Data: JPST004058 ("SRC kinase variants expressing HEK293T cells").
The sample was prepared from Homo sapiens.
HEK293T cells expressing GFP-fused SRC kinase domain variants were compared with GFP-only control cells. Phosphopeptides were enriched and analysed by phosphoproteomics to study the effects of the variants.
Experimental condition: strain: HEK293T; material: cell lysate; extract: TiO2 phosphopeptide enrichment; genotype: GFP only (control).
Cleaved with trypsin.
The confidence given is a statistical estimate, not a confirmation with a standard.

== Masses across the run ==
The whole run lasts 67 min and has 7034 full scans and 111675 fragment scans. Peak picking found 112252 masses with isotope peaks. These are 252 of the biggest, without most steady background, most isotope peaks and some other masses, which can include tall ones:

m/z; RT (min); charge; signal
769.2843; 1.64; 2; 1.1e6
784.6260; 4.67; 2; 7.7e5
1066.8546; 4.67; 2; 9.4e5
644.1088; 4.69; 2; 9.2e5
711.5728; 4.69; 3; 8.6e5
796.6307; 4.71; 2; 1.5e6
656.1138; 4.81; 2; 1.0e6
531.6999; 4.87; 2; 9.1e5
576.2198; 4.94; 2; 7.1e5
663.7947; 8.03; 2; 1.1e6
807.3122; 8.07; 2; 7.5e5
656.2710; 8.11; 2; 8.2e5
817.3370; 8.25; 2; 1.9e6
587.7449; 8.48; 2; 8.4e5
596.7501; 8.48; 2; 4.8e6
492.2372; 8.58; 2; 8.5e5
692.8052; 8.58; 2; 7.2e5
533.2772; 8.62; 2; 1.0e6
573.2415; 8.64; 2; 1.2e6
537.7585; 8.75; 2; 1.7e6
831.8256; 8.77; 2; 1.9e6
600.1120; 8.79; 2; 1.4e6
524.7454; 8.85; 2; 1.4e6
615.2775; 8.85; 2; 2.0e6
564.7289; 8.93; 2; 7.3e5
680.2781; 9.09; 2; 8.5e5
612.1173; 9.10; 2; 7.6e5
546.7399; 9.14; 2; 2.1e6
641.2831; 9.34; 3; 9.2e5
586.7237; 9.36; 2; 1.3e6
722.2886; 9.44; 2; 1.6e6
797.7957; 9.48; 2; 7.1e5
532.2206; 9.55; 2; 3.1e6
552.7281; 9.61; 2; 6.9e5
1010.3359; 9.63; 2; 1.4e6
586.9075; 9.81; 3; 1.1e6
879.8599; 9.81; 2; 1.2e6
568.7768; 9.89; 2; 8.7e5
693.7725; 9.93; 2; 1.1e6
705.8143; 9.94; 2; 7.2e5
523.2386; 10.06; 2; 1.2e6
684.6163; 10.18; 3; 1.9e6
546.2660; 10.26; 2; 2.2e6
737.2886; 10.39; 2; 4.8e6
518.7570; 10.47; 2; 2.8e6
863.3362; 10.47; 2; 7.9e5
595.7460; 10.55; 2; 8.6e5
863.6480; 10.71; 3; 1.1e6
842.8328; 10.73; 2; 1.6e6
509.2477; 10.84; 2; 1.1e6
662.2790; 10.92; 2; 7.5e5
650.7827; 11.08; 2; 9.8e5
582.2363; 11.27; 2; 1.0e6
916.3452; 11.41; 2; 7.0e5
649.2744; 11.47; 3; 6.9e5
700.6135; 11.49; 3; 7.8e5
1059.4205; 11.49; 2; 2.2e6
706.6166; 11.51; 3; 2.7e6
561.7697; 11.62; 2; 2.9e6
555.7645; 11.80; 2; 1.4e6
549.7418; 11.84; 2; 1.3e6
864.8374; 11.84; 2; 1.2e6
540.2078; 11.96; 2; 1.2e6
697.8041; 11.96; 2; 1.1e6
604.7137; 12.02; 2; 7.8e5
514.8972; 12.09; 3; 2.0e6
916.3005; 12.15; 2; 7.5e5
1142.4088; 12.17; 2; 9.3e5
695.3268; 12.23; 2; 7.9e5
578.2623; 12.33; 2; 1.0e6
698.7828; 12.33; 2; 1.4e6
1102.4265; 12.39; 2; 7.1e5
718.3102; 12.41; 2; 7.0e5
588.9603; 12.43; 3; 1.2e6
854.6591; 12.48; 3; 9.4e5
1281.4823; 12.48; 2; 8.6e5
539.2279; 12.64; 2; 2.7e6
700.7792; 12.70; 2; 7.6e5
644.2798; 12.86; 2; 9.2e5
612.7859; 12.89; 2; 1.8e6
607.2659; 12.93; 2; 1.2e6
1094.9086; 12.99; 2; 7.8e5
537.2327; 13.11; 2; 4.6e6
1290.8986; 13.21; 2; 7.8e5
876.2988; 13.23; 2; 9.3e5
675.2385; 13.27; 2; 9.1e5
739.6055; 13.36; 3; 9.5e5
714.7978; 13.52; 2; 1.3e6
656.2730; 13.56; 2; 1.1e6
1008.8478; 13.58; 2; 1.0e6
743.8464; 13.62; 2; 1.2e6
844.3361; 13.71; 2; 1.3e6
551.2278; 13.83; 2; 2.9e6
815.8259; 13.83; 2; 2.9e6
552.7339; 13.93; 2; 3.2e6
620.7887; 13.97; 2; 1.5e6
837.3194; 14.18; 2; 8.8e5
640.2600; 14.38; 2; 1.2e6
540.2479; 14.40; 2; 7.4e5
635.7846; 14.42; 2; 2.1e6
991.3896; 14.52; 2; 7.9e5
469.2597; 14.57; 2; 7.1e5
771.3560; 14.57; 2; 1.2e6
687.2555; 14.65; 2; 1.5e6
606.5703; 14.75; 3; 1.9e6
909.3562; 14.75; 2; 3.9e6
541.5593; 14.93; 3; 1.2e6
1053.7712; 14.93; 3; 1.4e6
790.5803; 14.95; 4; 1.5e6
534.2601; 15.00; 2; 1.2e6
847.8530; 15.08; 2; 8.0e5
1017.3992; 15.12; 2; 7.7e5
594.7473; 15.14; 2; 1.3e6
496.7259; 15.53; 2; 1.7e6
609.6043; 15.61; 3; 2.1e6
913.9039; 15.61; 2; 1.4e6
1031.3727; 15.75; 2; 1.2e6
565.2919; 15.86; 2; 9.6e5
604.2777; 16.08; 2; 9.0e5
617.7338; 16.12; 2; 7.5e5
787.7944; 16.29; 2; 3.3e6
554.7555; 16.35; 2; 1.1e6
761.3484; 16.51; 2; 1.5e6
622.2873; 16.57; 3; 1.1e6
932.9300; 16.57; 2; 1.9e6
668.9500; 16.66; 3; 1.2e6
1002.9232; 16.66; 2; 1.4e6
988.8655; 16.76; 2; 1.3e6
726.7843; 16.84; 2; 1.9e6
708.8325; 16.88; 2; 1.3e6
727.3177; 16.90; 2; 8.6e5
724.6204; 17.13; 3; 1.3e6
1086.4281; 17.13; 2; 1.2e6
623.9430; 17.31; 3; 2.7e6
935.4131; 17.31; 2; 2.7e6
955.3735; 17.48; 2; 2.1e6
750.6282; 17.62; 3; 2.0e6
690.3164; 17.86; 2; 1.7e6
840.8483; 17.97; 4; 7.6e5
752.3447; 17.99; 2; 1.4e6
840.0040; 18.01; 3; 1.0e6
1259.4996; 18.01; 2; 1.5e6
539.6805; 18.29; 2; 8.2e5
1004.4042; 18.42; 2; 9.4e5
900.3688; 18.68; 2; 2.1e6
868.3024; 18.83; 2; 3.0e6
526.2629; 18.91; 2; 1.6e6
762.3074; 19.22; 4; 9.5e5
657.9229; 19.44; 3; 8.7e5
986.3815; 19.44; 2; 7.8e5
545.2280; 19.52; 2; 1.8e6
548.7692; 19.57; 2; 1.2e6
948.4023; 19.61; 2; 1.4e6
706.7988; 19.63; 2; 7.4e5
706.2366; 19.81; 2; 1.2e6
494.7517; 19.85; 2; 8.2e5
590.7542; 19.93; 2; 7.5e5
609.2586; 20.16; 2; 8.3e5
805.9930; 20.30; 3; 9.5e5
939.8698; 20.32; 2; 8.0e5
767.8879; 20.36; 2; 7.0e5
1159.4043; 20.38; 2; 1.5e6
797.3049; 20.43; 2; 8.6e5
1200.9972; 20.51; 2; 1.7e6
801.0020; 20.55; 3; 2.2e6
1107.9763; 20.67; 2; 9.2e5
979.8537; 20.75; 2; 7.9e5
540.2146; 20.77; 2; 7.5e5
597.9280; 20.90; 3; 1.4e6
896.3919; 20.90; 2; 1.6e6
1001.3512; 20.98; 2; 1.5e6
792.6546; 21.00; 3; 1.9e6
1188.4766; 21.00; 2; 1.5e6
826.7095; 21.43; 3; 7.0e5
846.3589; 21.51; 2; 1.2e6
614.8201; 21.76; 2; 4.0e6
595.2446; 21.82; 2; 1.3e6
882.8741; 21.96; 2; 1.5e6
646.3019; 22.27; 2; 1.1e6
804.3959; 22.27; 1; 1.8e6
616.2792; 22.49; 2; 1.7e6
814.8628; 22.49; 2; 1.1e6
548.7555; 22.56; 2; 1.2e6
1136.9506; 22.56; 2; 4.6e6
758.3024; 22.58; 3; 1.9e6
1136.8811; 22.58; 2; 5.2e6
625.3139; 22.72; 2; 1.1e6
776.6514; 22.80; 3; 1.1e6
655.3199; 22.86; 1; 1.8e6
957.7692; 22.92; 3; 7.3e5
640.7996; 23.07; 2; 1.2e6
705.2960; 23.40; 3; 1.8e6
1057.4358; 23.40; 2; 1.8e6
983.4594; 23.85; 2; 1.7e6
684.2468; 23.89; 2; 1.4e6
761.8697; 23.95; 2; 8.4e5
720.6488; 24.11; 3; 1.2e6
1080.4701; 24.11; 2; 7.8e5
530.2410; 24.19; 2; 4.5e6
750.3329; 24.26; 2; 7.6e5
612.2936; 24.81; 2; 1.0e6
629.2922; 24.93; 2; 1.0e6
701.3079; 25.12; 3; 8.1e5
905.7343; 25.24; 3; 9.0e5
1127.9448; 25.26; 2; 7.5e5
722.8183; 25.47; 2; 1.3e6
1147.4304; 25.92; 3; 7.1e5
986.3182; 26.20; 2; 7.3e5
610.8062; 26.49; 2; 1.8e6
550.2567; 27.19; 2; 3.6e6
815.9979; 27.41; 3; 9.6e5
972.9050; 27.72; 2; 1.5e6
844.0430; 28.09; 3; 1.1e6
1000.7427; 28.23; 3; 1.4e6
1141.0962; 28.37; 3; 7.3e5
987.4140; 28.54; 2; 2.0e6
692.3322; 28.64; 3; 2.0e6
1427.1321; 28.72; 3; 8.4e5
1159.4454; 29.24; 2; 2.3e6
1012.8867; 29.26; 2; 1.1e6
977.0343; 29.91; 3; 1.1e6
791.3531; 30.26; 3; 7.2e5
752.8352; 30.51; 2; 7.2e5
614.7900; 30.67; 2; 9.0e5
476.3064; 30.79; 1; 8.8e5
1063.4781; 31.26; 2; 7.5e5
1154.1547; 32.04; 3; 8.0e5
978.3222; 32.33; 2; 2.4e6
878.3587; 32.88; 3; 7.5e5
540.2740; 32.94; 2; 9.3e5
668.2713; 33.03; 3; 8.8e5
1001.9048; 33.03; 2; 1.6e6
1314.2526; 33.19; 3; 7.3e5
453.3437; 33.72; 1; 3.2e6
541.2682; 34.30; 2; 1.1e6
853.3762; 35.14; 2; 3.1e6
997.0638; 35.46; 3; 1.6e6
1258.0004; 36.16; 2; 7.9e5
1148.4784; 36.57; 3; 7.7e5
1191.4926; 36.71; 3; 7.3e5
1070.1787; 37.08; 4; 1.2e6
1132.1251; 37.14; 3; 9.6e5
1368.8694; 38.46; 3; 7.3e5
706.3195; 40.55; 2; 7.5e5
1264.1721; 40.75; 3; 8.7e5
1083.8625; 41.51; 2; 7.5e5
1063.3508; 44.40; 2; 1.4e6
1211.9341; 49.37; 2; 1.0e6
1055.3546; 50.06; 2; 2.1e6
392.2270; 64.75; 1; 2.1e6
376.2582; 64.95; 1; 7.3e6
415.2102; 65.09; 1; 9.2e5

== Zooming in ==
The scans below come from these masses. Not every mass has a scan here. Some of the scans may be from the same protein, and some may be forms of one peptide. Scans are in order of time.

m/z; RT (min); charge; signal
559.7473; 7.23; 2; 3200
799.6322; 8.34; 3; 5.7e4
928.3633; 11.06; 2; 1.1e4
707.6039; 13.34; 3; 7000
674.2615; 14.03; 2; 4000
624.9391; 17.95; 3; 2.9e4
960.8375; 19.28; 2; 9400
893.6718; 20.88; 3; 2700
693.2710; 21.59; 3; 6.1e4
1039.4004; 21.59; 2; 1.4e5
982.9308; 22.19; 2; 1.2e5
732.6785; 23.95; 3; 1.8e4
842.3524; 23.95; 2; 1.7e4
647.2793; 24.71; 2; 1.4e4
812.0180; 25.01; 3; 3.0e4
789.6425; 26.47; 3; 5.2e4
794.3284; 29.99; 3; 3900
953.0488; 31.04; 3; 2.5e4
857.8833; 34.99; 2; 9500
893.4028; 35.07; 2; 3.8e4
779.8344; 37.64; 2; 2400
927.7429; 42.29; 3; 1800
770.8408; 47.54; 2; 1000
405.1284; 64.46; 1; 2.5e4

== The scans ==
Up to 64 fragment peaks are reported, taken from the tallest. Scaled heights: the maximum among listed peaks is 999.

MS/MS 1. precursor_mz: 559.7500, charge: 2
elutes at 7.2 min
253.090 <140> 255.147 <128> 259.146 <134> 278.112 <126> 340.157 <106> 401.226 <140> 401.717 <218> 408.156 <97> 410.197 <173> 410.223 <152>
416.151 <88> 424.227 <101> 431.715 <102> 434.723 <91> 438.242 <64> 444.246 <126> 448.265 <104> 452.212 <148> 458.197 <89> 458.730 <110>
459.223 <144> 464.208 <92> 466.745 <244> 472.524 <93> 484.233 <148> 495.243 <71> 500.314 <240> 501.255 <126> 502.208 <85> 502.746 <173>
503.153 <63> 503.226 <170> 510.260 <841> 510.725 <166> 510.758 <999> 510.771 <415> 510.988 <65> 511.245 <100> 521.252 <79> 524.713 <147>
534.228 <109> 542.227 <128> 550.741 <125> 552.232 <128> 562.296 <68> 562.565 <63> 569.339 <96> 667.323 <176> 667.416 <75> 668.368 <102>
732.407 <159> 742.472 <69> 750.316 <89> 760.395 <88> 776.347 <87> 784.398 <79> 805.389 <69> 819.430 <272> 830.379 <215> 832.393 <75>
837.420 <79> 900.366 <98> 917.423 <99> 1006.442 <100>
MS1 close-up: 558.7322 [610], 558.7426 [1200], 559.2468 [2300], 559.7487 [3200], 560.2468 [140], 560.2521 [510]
Candidate: NSSYS(+79.97)PQKK
Certainty: 99%
Labelled peaks:
410.22	y7-98^2
500.31	y4
510.76	precursor-98^2
550.74	precursor-18^2
569.34	y5-98
667.32	y5
732.41	y6-98
819.43	y7-98
830.38	y6
917.42	y7

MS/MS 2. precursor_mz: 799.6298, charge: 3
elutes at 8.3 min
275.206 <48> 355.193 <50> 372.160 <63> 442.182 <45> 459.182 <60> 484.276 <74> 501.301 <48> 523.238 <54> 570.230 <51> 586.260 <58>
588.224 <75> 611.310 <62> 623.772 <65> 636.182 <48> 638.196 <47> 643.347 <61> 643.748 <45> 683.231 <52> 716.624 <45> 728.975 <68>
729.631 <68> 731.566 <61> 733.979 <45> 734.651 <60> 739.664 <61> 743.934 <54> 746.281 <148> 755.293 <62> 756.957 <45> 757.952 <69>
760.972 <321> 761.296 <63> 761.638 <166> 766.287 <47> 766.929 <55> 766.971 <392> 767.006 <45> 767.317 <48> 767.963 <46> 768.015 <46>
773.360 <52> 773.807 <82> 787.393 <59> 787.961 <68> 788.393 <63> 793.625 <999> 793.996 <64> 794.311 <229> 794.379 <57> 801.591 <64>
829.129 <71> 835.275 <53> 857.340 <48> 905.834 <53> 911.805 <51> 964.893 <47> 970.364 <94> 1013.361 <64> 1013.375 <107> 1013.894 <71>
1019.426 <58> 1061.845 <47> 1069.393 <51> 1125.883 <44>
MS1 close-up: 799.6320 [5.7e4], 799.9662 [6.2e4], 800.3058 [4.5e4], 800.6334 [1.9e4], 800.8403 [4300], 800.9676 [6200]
Candidate: ENQSEGKGSDS(+79.97)DS(+79.97)EGDNPEKK
Certainty: 70%
Close rivals: ENQSEGKGS(+79.97)DS(+79.97)DSEGDNPEKK (10%); ENQSEGKGS(+79.97)DSDS(+79.97)EGDNPEKK (10%)
Localization is not certain.
Labelled peaks (first sequence):
275.21	y2
459.18	b4
484.28	y4-17
501.30	y4
588.22	b5
683.23	y11^2
766.97	precursor-98^3
787.39	y7
793.63	precursor-18^3
1013.38	y18^2
1061.85	b19^2
1125.88	b20^2

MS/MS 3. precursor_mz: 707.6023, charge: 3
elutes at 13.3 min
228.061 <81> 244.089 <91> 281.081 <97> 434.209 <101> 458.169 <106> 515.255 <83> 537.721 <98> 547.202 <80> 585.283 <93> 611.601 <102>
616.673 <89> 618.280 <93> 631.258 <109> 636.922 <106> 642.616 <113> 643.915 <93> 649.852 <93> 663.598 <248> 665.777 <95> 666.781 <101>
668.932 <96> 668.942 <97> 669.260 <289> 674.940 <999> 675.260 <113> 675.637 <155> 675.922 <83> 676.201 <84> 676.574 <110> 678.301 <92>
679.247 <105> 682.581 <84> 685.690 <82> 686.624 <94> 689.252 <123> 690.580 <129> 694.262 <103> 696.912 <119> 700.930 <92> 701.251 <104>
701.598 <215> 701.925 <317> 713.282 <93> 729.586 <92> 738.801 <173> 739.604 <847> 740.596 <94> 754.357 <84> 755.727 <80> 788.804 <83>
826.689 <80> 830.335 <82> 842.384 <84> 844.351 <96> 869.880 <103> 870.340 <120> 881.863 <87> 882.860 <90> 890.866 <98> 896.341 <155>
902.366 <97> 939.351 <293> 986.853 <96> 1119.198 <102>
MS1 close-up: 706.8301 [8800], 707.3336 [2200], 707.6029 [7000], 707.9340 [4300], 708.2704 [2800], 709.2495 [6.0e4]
Candidate: NESDTFS(+79.97)DSRSS(+79.97)DRETK
Certainty: 20%
Close rivals: NESDTFS(+79.97)DSRS(+79.97)SDRETK (15%); NESDTFS(+79.97)DSRSSDRET(+79.97)K (15%); NESDTFSDS(+79.97)RSS(+79.97)DRETK (10%)
Localization is not certain.
Labelled peaks (first sequence):
244.09	b2
547.20	b5
674.94	precursor-98^3
694.26	b6
701.60	precursor-18^3
701.93	precursor-17^3
738.80	y12-98^2
902.37	y7
939.35	y15^2

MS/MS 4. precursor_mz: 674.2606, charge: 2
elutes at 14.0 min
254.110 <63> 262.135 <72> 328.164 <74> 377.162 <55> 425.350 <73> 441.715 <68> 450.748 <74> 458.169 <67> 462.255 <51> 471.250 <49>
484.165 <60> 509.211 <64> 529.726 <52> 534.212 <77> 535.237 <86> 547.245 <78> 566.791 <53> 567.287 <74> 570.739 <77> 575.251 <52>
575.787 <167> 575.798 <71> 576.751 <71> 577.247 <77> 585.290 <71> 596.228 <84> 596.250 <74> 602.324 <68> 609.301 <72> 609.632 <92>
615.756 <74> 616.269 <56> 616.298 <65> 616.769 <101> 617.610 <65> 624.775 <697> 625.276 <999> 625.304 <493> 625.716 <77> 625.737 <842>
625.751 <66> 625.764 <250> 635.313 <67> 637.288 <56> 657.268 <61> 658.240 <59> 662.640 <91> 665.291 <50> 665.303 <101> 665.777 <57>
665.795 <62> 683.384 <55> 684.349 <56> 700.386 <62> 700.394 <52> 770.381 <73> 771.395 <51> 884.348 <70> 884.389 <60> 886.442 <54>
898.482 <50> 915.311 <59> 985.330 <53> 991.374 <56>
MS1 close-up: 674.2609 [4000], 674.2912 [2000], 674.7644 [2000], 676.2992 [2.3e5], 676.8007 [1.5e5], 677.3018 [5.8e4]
Candidate: SS(+79.97)PIC(+57.02)STTGDDK
Certainty: 50%
Close rivals: S(+79.97)SPIC(+57.02)STTGDDK (25%); SSPIC(+57.02)S(+79.97)TTGDDK (10%)
Localization is not certain.
Labelled peaks (first sequence):
254.11	b3-98
262.14	y2
377.16	y3
535.24	y5
547.25	y10^2
625.28	precursor-98^2

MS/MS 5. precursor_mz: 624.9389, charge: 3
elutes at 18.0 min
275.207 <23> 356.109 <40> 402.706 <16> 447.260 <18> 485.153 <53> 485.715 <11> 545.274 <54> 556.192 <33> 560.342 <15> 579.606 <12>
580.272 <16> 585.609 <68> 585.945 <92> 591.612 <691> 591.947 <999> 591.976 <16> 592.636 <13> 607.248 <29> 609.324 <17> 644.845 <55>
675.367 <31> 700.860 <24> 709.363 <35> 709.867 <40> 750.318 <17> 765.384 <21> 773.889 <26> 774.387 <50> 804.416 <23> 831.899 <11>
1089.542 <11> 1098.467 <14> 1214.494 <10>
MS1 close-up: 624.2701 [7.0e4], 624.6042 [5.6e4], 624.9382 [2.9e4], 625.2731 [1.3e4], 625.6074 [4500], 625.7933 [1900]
Candidate: unassigned

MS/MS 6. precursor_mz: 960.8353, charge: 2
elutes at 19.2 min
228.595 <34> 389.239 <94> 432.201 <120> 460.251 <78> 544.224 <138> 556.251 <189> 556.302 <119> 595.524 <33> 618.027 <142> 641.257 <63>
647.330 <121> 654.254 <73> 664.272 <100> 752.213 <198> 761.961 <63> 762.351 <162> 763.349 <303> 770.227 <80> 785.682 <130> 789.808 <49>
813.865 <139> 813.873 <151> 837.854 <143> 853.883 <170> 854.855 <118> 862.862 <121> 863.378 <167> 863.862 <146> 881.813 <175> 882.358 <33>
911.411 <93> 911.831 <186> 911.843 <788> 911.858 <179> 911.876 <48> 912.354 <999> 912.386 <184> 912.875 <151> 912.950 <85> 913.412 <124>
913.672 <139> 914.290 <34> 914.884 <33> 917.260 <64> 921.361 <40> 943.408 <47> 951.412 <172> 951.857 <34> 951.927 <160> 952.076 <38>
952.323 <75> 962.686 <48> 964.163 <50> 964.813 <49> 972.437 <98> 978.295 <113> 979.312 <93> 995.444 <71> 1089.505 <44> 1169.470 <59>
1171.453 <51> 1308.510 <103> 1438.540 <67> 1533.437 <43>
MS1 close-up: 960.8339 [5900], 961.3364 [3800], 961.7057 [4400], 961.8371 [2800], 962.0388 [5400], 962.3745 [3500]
Candidate: ASKMS(+79.97)S(+79.97)PET(+79.97)DEEIEK
Certainty: 10%
Close rivals: AS(+79.97)KMSS(+79.97)PET(+79.97)DEEIEK (10%); AS(+79.97)KMS(+79.97)S(+79.97)PETDEEIEK (5%); AS(+79.97)KMS(+79.97)SPET(+79.97)DEEIEK (5%)
Localization is not certain.
Labelled peaks (first sequence):
389.24	y3
647.33	y5
752.21	b6
762.35	y6
881.81	y13^2
911.84	precursor-98^2
952.32	precursor-17^2
978.30	b8
1169.47	y9

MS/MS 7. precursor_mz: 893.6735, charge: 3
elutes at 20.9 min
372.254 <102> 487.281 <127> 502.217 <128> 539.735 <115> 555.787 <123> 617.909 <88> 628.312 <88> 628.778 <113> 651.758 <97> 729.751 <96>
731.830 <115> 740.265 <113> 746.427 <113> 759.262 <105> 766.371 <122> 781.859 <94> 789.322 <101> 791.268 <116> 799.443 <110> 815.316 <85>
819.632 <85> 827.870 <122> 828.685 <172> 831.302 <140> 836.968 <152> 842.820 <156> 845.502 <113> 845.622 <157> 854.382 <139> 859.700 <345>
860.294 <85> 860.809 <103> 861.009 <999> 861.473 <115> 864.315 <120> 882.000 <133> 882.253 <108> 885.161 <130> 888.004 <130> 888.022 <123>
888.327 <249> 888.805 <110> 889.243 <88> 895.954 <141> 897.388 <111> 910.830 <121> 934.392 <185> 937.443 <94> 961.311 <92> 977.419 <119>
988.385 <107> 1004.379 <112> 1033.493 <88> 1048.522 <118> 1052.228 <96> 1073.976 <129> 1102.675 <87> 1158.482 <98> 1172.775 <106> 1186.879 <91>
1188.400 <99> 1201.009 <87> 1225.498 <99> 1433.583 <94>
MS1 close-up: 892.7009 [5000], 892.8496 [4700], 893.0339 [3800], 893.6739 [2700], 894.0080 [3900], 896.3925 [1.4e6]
Candidate: no confident match

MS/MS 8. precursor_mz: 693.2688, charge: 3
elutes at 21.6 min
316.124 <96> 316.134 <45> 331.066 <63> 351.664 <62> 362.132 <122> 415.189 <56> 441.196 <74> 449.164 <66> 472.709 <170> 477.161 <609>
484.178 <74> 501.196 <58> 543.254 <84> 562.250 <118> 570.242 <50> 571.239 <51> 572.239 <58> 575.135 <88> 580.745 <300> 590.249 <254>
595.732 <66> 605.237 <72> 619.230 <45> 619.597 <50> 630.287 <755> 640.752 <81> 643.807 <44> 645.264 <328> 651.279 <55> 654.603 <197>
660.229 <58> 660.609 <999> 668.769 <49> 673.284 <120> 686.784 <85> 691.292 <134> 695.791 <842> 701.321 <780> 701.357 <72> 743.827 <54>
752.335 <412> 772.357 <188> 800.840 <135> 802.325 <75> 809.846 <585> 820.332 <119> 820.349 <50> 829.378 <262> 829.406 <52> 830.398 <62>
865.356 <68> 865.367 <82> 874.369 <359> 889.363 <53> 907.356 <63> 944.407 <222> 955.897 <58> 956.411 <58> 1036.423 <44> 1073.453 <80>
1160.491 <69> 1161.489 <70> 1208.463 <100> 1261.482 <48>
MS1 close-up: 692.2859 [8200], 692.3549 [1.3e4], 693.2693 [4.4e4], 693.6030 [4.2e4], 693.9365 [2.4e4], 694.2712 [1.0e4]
Candidate: S(+79.97)YEDLTESEDGAASGDSHK
Certainty: 99%
Labelled peaks:
331.07	b2
362.13	b3-98
415.19	y9^2
472.71	y10^2
477.16	b4-98
543.25	y5
572.24	y12-17^2
575.14	b4
580.75	y12^2
590.25	b5-98
630.29	y6
645.26	y13^2
660.61	precursor-98^3
686.78	y14-18^2
691.29	b6-98
695.79	y14^2
701.32	y7
743.83	y15-17^2
752.34	y15^2
772.36	y8
800.84	y16-18^2
809.85	y16^2
820.33	b7-98
829.38	y9
865.36	y17-18^2
874.37	y17^2
907.36	b8-98
944.41	y10
955.90	y18^2
1036.42	b9-98
1073.45	y11
1160.49	y12
1161.49	y12+i
1208.46	b11-98

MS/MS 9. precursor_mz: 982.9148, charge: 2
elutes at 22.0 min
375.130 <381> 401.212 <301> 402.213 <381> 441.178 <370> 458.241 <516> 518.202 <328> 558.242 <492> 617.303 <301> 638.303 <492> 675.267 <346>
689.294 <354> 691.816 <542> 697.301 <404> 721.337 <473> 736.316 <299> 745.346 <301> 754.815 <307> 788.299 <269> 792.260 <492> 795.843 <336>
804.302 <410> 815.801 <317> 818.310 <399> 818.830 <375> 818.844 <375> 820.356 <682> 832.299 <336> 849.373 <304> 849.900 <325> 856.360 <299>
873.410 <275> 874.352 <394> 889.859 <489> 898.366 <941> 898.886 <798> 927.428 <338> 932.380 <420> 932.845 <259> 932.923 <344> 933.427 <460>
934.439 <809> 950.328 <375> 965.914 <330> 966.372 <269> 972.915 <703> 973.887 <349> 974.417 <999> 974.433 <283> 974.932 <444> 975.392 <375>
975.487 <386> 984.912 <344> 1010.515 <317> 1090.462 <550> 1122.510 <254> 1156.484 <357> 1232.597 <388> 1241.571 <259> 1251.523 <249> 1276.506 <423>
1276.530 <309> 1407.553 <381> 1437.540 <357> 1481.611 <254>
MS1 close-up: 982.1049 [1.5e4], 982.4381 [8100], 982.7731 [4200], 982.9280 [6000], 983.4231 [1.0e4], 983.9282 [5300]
Candidate: EAEEVMDAGC(+57.02)QESAGPER
Certainty: 90%
Labelled peaks:
401.21	y3
458.24	y4
558.24	b5
689.29	b6
745.35	y7
804.30	b7
873.41	y8
874.35	y16-17^2
932.38	b9
973.89	precursor-18^2
1090.46	y10
1276.53	y12
1407.55	y13

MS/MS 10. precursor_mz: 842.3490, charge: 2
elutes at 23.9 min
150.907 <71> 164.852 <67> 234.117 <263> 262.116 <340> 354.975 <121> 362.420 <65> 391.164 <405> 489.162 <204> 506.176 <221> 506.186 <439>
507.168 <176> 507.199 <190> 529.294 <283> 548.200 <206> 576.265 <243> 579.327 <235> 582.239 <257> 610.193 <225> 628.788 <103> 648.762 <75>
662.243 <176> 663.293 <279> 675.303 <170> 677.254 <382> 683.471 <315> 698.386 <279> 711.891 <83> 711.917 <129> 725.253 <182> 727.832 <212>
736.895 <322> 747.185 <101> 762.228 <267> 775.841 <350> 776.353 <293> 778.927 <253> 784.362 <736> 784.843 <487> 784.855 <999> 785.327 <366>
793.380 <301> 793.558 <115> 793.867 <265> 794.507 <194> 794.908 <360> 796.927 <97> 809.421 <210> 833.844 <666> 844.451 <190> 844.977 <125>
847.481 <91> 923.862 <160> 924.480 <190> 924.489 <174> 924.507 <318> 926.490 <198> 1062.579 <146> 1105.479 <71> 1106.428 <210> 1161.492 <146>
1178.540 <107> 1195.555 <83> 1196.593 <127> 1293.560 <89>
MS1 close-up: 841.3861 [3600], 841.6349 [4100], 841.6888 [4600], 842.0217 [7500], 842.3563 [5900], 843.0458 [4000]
Candidate: NFEDSS(+79.97)PETLEAHK
Certainty: 65%
Close rivals: NFEDS(+79.97)SPETLEAHK (20%)
Localization is not certain.
Labelled peaks (first sequence):
262.12	b2
391.16	b3
489.16	b4-17
506.19	b4
579.33	y5-18
662.24	b6-98
698.39	y6
785.33	y13^2
809.42	y7-18
833.84	precursor-17^2
924.48	y8
1161.49	y10-17
1195.56	y11-98
1293.56	y11

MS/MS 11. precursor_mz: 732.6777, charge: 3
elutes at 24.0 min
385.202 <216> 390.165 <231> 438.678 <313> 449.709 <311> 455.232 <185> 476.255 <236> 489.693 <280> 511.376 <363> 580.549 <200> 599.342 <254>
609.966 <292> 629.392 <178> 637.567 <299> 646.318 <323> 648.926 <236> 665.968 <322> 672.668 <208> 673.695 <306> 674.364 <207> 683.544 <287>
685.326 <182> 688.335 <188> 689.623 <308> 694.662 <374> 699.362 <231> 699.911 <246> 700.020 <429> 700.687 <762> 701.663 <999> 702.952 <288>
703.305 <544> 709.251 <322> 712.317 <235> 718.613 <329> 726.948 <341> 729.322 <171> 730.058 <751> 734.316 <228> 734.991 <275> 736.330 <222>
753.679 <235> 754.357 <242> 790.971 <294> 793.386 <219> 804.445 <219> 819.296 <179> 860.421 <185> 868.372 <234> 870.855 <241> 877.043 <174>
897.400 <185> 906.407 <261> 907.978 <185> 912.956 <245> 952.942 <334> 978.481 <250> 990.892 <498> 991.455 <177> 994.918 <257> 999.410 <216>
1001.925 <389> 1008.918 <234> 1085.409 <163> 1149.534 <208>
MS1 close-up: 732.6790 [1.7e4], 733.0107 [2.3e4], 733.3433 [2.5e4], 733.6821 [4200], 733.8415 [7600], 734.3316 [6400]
Candidate: AALEPKESRS(+79.97)PQQS(+79.97)AALPR
Certainty: 75%
Close rivals: AALEPKES(+79.97)RSPQQS(+79.97)AALPR (10%)
Localization is not certain.
Labelled peaks (first sequence):
385.20	b4
685.33	y17^3
700.02	precursor-98^3
729.32	y12^2
870.86	b15^2
897.40	b16-18^2
906.41	b16^2
978.48	y17-98^2
1149.53	b10

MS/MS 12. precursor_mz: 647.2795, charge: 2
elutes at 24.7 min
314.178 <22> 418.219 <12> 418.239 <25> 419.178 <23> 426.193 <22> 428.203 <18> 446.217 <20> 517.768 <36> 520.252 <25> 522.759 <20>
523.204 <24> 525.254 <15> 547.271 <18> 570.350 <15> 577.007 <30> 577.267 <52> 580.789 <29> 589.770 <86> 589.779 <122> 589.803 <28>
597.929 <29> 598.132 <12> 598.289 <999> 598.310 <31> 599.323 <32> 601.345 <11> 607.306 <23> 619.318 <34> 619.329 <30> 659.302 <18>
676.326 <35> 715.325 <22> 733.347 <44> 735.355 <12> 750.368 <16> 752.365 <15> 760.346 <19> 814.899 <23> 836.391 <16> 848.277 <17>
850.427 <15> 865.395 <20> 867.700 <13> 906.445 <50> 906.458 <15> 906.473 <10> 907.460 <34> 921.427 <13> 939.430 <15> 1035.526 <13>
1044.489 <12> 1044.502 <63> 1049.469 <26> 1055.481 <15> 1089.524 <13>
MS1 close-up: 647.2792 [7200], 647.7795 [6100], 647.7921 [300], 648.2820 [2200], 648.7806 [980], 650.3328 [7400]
Candidate: FY(+79.97)IGGVSEDAR
Certainty: 90%
Labelled peaks:
577.27	y5
598.29	precursor-98^2
659.30	y6-17
676.33	y6
715.33	y7-18
733.35	y7

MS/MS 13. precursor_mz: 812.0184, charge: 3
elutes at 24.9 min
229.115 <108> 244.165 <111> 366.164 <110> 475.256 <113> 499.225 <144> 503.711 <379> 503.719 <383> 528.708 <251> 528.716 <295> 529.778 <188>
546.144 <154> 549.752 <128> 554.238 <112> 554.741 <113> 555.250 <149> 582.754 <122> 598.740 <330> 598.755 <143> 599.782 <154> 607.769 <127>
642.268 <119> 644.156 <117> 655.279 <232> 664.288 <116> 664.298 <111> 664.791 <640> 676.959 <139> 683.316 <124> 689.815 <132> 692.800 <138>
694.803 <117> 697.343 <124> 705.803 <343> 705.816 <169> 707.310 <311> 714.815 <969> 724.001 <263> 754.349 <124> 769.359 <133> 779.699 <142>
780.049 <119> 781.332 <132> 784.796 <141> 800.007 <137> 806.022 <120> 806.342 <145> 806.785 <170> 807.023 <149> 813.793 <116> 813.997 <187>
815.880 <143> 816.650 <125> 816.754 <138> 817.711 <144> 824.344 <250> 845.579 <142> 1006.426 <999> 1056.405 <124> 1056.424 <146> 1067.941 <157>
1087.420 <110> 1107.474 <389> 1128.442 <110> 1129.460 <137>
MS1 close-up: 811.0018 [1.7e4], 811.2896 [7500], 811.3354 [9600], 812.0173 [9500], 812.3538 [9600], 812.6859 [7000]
Candidate: KRSS(+79.97)EC(+57.02)LDGTLTPSDGQSMER
Certainty: 30%
Close rivals: KRS(+79.97)SEC(+57.02)LDGTLTPSDGQSMER (30%)
Localization is not certain.
Labelled peaks (first sequence):
503.72	y9^2
528.72	b8^2
554.24	y10^2
554.74	y10^2+i
598.74	b10-18^2
655.28	b11-18^2
664.29	b11^2
689.82	y13^2
705.80	b12-18^2
707.31	y6
714.82	b12^2
754.35	b13-18^2
806.02	precursor-18^3
806.34	precursor-17^3
1006.43	y9
1056.42	b8
1107.47	y10

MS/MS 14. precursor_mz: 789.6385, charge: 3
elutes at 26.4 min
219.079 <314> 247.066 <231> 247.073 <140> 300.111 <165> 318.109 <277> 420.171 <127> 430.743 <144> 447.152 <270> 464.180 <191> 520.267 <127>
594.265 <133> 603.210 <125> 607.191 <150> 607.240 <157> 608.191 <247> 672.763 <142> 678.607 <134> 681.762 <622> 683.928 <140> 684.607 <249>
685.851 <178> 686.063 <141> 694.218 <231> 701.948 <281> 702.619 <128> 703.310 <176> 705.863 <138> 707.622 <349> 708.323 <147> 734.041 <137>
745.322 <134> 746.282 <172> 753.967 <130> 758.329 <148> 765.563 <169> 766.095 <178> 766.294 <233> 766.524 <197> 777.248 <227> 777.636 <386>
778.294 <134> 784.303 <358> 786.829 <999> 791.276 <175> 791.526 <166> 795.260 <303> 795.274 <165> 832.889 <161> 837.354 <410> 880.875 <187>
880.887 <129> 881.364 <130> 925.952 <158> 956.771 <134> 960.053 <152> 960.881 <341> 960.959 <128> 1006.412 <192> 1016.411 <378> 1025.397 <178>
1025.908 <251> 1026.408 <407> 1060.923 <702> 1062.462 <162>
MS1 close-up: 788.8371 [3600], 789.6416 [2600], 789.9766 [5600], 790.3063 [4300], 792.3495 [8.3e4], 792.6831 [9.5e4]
Candidate: DMAEC(+57.02)STPLPEDC(+57.02)SPTHS(+79.97)PR
Certainty: 45%
Close rivals: DMAEC(+57.02)STPLPEDC(+57.02)S(+79.97)PTHSPR (35%); DMAEC(+57.02)STPLPEDC(+57.02)SPT(+79.97)HSPR (10%)
Localization is not certain.
Labelled peaks (first sequence):
219.08	a2
247.07	b2
318.11	b3
447.15	b4
607.19	b5
672.76	y11-18^2
681.76	y11^2
694.22	b6
707.62	y18^3
777.25	b7-18
786.83	y13^2
795.26	b7
837.35	y14^2
880.88	y15^2
960.88	y16^2
1016.41	y17-18^2
1025.40	y17^2
1060.92	y18^2

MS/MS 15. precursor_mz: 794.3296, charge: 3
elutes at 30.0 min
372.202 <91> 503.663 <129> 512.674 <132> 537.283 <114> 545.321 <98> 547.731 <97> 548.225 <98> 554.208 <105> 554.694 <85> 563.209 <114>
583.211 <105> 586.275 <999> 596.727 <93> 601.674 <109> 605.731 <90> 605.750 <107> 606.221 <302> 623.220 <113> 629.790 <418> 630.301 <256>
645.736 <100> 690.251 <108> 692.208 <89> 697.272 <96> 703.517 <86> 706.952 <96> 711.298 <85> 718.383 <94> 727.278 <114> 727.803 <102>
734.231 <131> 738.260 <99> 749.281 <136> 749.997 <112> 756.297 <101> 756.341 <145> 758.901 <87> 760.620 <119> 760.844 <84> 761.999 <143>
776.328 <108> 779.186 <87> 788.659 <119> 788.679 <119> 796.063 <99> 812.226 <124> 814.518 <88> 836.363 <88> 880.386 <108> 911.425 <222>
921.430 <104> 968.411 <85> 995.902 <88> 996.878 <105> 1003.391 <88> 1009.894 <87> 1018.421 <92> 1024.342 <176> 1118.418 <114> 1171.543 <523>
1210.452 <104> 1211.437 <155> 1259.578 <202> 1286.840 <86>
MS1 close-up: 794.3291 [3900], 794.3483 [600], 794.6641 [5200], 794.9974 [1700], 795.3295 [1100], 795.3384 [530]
Candidate: RSS(+79.97)PDDGNDVSPYSLS(+79.97)PVSNK
Certainty: 65%
Close rivals: RS(+79.97)SPDDGNDVSPYSLS(+79.97)PVSNK (15%)
Localization is not certain.
Labelled peaks (first sequence):
503.66	b9-18^2
512.67	b9^2
537.28	y10-98^2
586.28	y10^2
605.73	b11^2
623.22	b5
629.79	y11^2
645.74	b12-17^2
788.66	precursor-17^3
911.43	y8
968.41	b18-98^2
1024.34	b9
1171.54	y10
1210.45	b11

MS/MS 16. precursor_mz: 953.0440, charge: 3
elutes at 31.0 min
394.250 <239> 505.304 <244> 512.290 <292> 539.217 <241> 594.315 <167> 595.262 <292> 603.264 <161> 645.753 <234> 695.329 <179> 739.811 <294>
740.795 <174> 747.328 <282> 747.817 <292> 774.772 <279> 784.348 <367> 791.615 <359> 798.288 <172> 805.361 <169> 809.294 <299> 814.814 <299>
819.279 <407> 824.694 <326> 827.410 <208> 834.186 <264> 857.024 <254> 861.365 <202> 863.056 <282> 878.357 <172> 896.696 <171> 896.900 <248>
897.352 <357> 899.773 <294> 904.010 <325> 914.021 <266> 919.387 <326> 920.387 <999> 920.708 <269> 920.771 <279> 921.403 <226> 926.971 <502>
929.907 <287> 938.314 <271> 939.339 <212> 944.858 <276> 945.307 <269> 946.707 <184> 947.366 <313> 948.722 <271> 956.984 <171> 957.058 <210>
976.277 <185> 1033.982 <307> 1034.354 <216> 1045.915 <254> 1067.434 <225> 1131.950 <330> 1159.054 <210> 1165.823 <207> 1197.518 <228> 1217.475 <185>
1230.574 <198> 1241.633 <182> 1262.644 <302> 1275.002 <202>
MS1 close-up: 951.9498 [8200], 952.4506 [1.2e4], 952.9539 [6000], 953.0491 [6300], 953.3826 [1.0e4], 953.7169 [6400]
Candidate: TAHNSEADLEES(+79.97)FNEHELEPSS(+79.97)PK
Certainty: 30%
Close rivals: TAHNSEADLEES(+79.97)FNEHELEPS(+79.97)SPK (10%); T(+79.97)AHNSEADLEESFNEHELEPSS(+79.97)PK (10%)
Localization is not certain.
Labelled peaks (first sequence):
595.26	y5
747.33	y12^2
920.39	precursor-98^3
921.40	b9-18
947.37	precursor-17^3
1067.43	b18^2
1131.95	b19^2
1197.52	b11
1217.48	y20^2

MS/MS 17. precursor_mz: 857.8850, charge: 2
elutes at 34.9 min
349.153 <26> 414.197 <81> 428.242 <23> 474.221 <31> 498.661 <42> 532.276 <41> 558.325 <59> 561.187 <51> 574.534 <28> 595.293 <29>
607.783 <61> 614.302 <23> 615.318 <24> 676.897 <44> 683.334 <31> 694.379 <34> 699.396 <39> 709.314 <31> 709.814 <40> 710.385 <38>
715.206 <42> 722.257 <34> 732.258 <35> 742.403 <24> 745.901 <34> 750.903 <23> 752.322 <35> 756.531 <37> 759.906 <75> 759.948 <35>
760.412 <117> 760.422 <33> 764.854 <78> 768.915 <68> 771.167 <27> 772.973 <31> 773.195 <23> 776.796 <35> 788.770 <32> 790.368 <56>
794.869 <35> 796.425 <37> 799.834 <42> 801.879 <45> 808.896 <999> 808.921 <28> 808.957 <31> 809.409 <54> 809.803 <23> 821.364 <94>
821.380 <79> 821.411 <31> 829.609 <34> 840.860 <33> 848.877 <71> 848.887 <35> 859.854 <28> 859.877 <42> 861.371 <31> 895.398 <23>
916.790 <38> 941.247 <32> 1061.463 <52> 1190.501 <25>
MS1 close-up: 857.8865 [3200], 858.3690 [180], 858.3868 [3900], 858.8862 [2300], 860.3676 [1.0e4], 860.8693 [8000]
Candidate: GEIGGLSLS(+79.97)PS(+79.97)PERR
Certainty: 50%
Close rivals: GEIGGLS(+79.97)LSPS(+79.97)PERR (5%)
Localization is not certain.
Labelled peaks (first sequence):
414.20	b5
764.85	y13^2
796.43	b9-98
808.90	precursor-98^2
821.36	y6
848.88	precursor-18^2

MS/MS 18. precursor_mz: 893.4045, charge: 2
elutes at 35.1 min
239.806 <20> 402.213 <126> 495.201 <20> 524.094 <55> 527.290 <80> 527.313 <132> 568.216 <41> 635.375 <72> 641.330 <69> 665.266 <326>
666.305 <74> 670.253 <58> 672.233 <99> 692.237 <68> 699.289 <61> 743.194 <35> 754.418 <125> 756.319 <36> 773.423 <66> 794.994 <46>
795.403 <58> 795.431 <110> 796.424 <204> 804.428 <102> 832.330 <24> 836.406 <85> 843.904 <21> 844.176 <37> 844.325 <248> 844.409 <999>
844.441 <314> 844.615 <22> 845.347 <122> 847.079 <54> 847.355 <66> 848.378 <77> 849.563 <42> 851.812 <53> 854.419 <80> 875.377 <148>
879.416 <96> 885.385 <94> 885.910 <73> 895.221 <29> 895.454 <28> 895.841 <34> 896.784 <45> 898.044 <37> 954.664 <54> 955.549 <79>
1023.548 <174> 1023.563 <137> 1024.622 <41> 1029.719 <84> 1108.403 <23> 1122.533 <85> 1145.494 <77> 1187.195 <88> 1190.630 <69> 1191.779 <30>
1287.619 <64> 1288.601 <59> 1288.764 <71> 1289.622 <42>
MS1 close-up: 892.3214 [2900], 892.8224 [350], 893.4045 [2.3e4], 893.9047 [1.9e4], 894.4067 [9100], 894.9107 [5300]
Candidate: ARGEIGGLSLS(+79.97)PS(+79.97)PER
Certainty: 85%
Labelled peaks:
527.29	b5
568.22	y4
641.33	b7
665.27	y5
754.42	b8
844.41	precursor-98^2
847.36	y7-98
1023.56	b11-98
1287.62	b13-98

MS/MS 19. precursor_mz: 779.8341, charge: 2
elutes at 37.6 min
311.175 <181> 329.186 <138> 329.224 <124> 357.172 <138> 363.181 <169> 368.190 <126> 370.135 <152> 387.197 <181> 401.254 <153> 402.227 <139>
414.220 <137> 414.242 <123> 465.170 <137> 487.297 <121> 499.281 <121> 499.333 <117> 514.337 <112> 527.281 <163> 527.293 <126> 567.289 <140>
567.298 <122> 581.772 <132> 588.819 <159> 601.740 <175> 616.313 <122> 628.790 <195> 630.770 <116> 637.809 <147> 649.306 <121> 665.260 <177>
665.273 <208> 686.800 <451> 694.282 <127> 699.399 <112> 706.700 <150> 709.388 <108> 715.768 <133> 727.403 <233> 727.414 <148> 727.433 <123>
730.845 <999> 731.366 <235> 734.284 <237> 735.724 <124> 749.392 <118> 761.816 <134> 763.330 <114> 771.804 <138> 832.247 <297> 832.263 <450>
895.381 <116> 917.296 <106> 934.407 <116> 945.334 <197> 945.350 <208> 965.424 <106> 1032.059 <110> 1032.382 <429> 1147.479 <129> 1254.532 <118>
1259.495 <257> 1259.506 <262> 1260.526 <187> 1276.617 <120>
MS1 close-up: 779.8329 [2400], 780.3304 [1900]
Candidate: GEIGGLSLS(+79.97)PS(+79.97)PER
Certainty: 99%
Labelled peaks:
357.17	b4
527.28	b6
567.29	y5-98
601.74	y10^2
637.81	y12-98^2
665.26	y5
686.80	y12^2
699.40	a8
709.39	b8-18
727.40	b8
730.85	precursor-98^2
734.28	y6-98
832.26	y6
934.41	y8-98
945.35	y7
1032.38	y8
1259.51	y11

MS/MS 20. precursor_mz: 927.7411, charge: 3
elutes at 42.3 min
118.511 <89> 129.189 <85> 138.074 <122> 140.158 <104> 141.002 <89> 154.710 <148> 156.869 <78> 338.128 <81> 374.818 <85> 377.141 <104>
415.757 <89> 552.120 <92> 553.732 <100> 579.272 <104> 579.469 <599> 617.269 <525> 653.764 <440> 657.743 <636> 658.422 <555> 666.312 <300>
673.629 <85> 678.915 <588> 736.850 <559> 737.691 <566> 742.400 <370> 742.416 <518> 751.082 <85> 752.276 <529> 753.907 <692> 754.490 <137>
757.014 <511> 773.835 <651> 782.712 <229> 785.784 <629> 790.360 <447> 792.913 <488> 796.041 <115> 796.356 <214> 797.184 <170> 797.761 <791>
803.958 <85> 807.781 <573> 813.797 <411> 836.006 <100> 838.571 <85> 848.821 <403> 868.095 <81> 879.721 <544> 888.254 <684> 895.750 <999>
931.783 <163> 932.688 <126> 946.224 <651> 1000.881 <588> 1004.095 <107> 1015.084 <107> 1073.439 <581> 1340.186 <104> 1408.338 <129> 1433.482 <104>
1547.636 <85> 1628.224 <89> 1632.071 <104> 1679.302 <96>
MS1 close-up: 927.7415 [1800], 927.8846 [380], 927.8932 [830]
Candidate: unidentified

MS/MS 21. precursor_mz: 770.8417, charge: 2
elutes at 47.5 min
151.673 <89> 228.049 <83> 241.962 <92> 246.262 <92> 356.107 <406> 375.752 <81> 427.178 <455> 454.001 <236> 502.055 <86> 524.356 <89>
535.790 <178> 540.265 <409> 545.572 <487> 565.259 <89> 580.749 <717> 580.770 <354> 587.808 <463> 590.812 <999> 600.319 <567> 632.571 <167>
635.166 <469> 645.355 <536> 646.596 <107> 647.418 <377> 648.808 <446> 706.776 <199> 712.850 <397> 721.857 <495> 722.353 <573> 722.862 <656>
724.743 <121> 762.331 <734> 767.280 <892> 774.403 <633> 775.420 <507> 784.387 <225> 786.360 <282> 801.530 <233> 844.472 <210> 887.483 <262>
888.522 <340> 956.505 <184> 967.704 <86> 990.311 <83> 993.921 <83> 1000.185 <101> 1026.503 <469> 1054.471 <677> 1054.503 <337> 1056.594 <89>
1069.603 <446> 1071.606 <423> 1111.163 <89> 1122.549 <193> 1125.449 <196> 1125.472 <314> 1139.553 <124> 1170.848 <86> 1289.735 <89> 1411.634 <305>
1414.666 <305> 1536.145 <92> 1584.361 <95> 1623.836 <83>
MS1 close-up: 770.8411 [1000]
Candidate: EDEIS(+79.97)LEDLIER
Certainty: 99%
Labelled peaks:
356.11	b3-18
645.36	y5
648.81	y10^2
721.86	precursor-98^2
722.35	precursor-98^2+i
762.33	precursor-17^2
767.28	b6
774.40	y6
887.48	y7
956.51	y8-98
1139.55	b10-98
1411.63	y11

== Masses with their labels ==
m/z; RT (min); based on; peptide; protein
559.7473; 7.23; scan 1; NSSYS(+79.97)PQKK; FAM171B
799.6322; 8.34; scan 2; ENQSEGKGSDS(+79.97)DS(+79.97)EGDNPEKK (site uncertain); VPS4A
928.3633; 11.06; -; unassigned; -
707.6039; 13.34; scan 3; NESDTFS(+79.97)DSRSS(+79.97)DRETK (only a guess); TOPORS, if the peptide is right
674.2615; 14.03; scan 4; SS(+79.97)PIC(+57.02)STTGDDK (site uncertain); AKAP13
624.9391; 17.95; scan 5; unassigned; -
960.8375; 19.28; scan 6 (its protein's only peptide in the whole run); ASKMS(+79.97)S(+79.97)PET(+79.97)DEEIEK (only a guess); ABRAXAS1, if the peptide is right (rests on one peptide)
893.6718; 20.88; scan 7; unassigned; -
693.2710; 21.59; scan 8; S(+79.97)YEDLTESEDGAASGDSHK; MON1A
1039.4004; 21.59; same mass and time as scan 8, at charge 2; S(+79.97)YEDLTESEDGAASGDSHK; MON1A
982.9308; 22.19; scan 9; EAEEVMDAGC(+57.02)QESAGPER; POP1
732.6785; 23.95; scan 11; AALEPKESRS(+79.97)PQQS(+79.97)AALPR (site uncertain); NCAPH2
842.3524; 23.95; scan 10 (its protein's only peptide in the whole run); NFEDSS(+79.97)PETLEAHK (site uncertain); IPO11 (rests on one peptide)
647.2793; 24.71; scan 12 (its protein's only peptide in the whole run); FY(+79.97)IGGVSEDAR; PCDH15 (rests on one peptide)
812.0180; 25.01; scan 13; KRSS(+79.97)EC(+57.02)LDGTLTPSDGQSMER (only a guess); MON1A, if the peptide is right
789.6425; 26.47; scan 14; DMAEC(+57.02)STPLPEDC(+57.02)SPTHS(+79.97)PR (site uncertain); AKAP13
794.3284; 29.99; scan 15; RSS(+79.97)PDDGNDVSPYSLS(+79.97)PVSNK (uncertain); FZR1, if the peptide is right
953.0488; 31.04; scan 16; TAHNSEADLEES(+79.97)FNEHELEPSS(+79.97)PK (only a guess); PHF6, if the peptide is right
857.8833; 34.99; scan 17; GEIGGLSLS(+79.97)PS(+79.97)PERR (uncertain); SCARF2, if the peptide is right
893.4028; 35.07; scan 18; ARGEIGGLSLS(+79.97)PS(+79.97)PER; SCARF2
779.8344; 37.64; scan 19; GEIGGLSLS(+79.97)PS(+79.97)PER; SCARF2
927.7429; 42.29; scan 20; unassigned; -
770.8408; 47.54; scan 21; EDEIS(+79.97)LEDLIER; ZC3H15
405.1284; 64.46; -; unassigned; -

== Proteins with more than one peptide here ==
- Scans 4 and 14: 2 peptides of A-kinase anchor protein 13 (AKAP13, Q12802). These scans cover residues 649-660 and 2385-2404 of its 2813 residues.
- Scans 18 and 19: 2 peptides of Scavenger receptor class F member 2 (SCARF2, Q96GP6). These scans cover residues 641-656 of its 871 residues. Scan 17 may belong here too.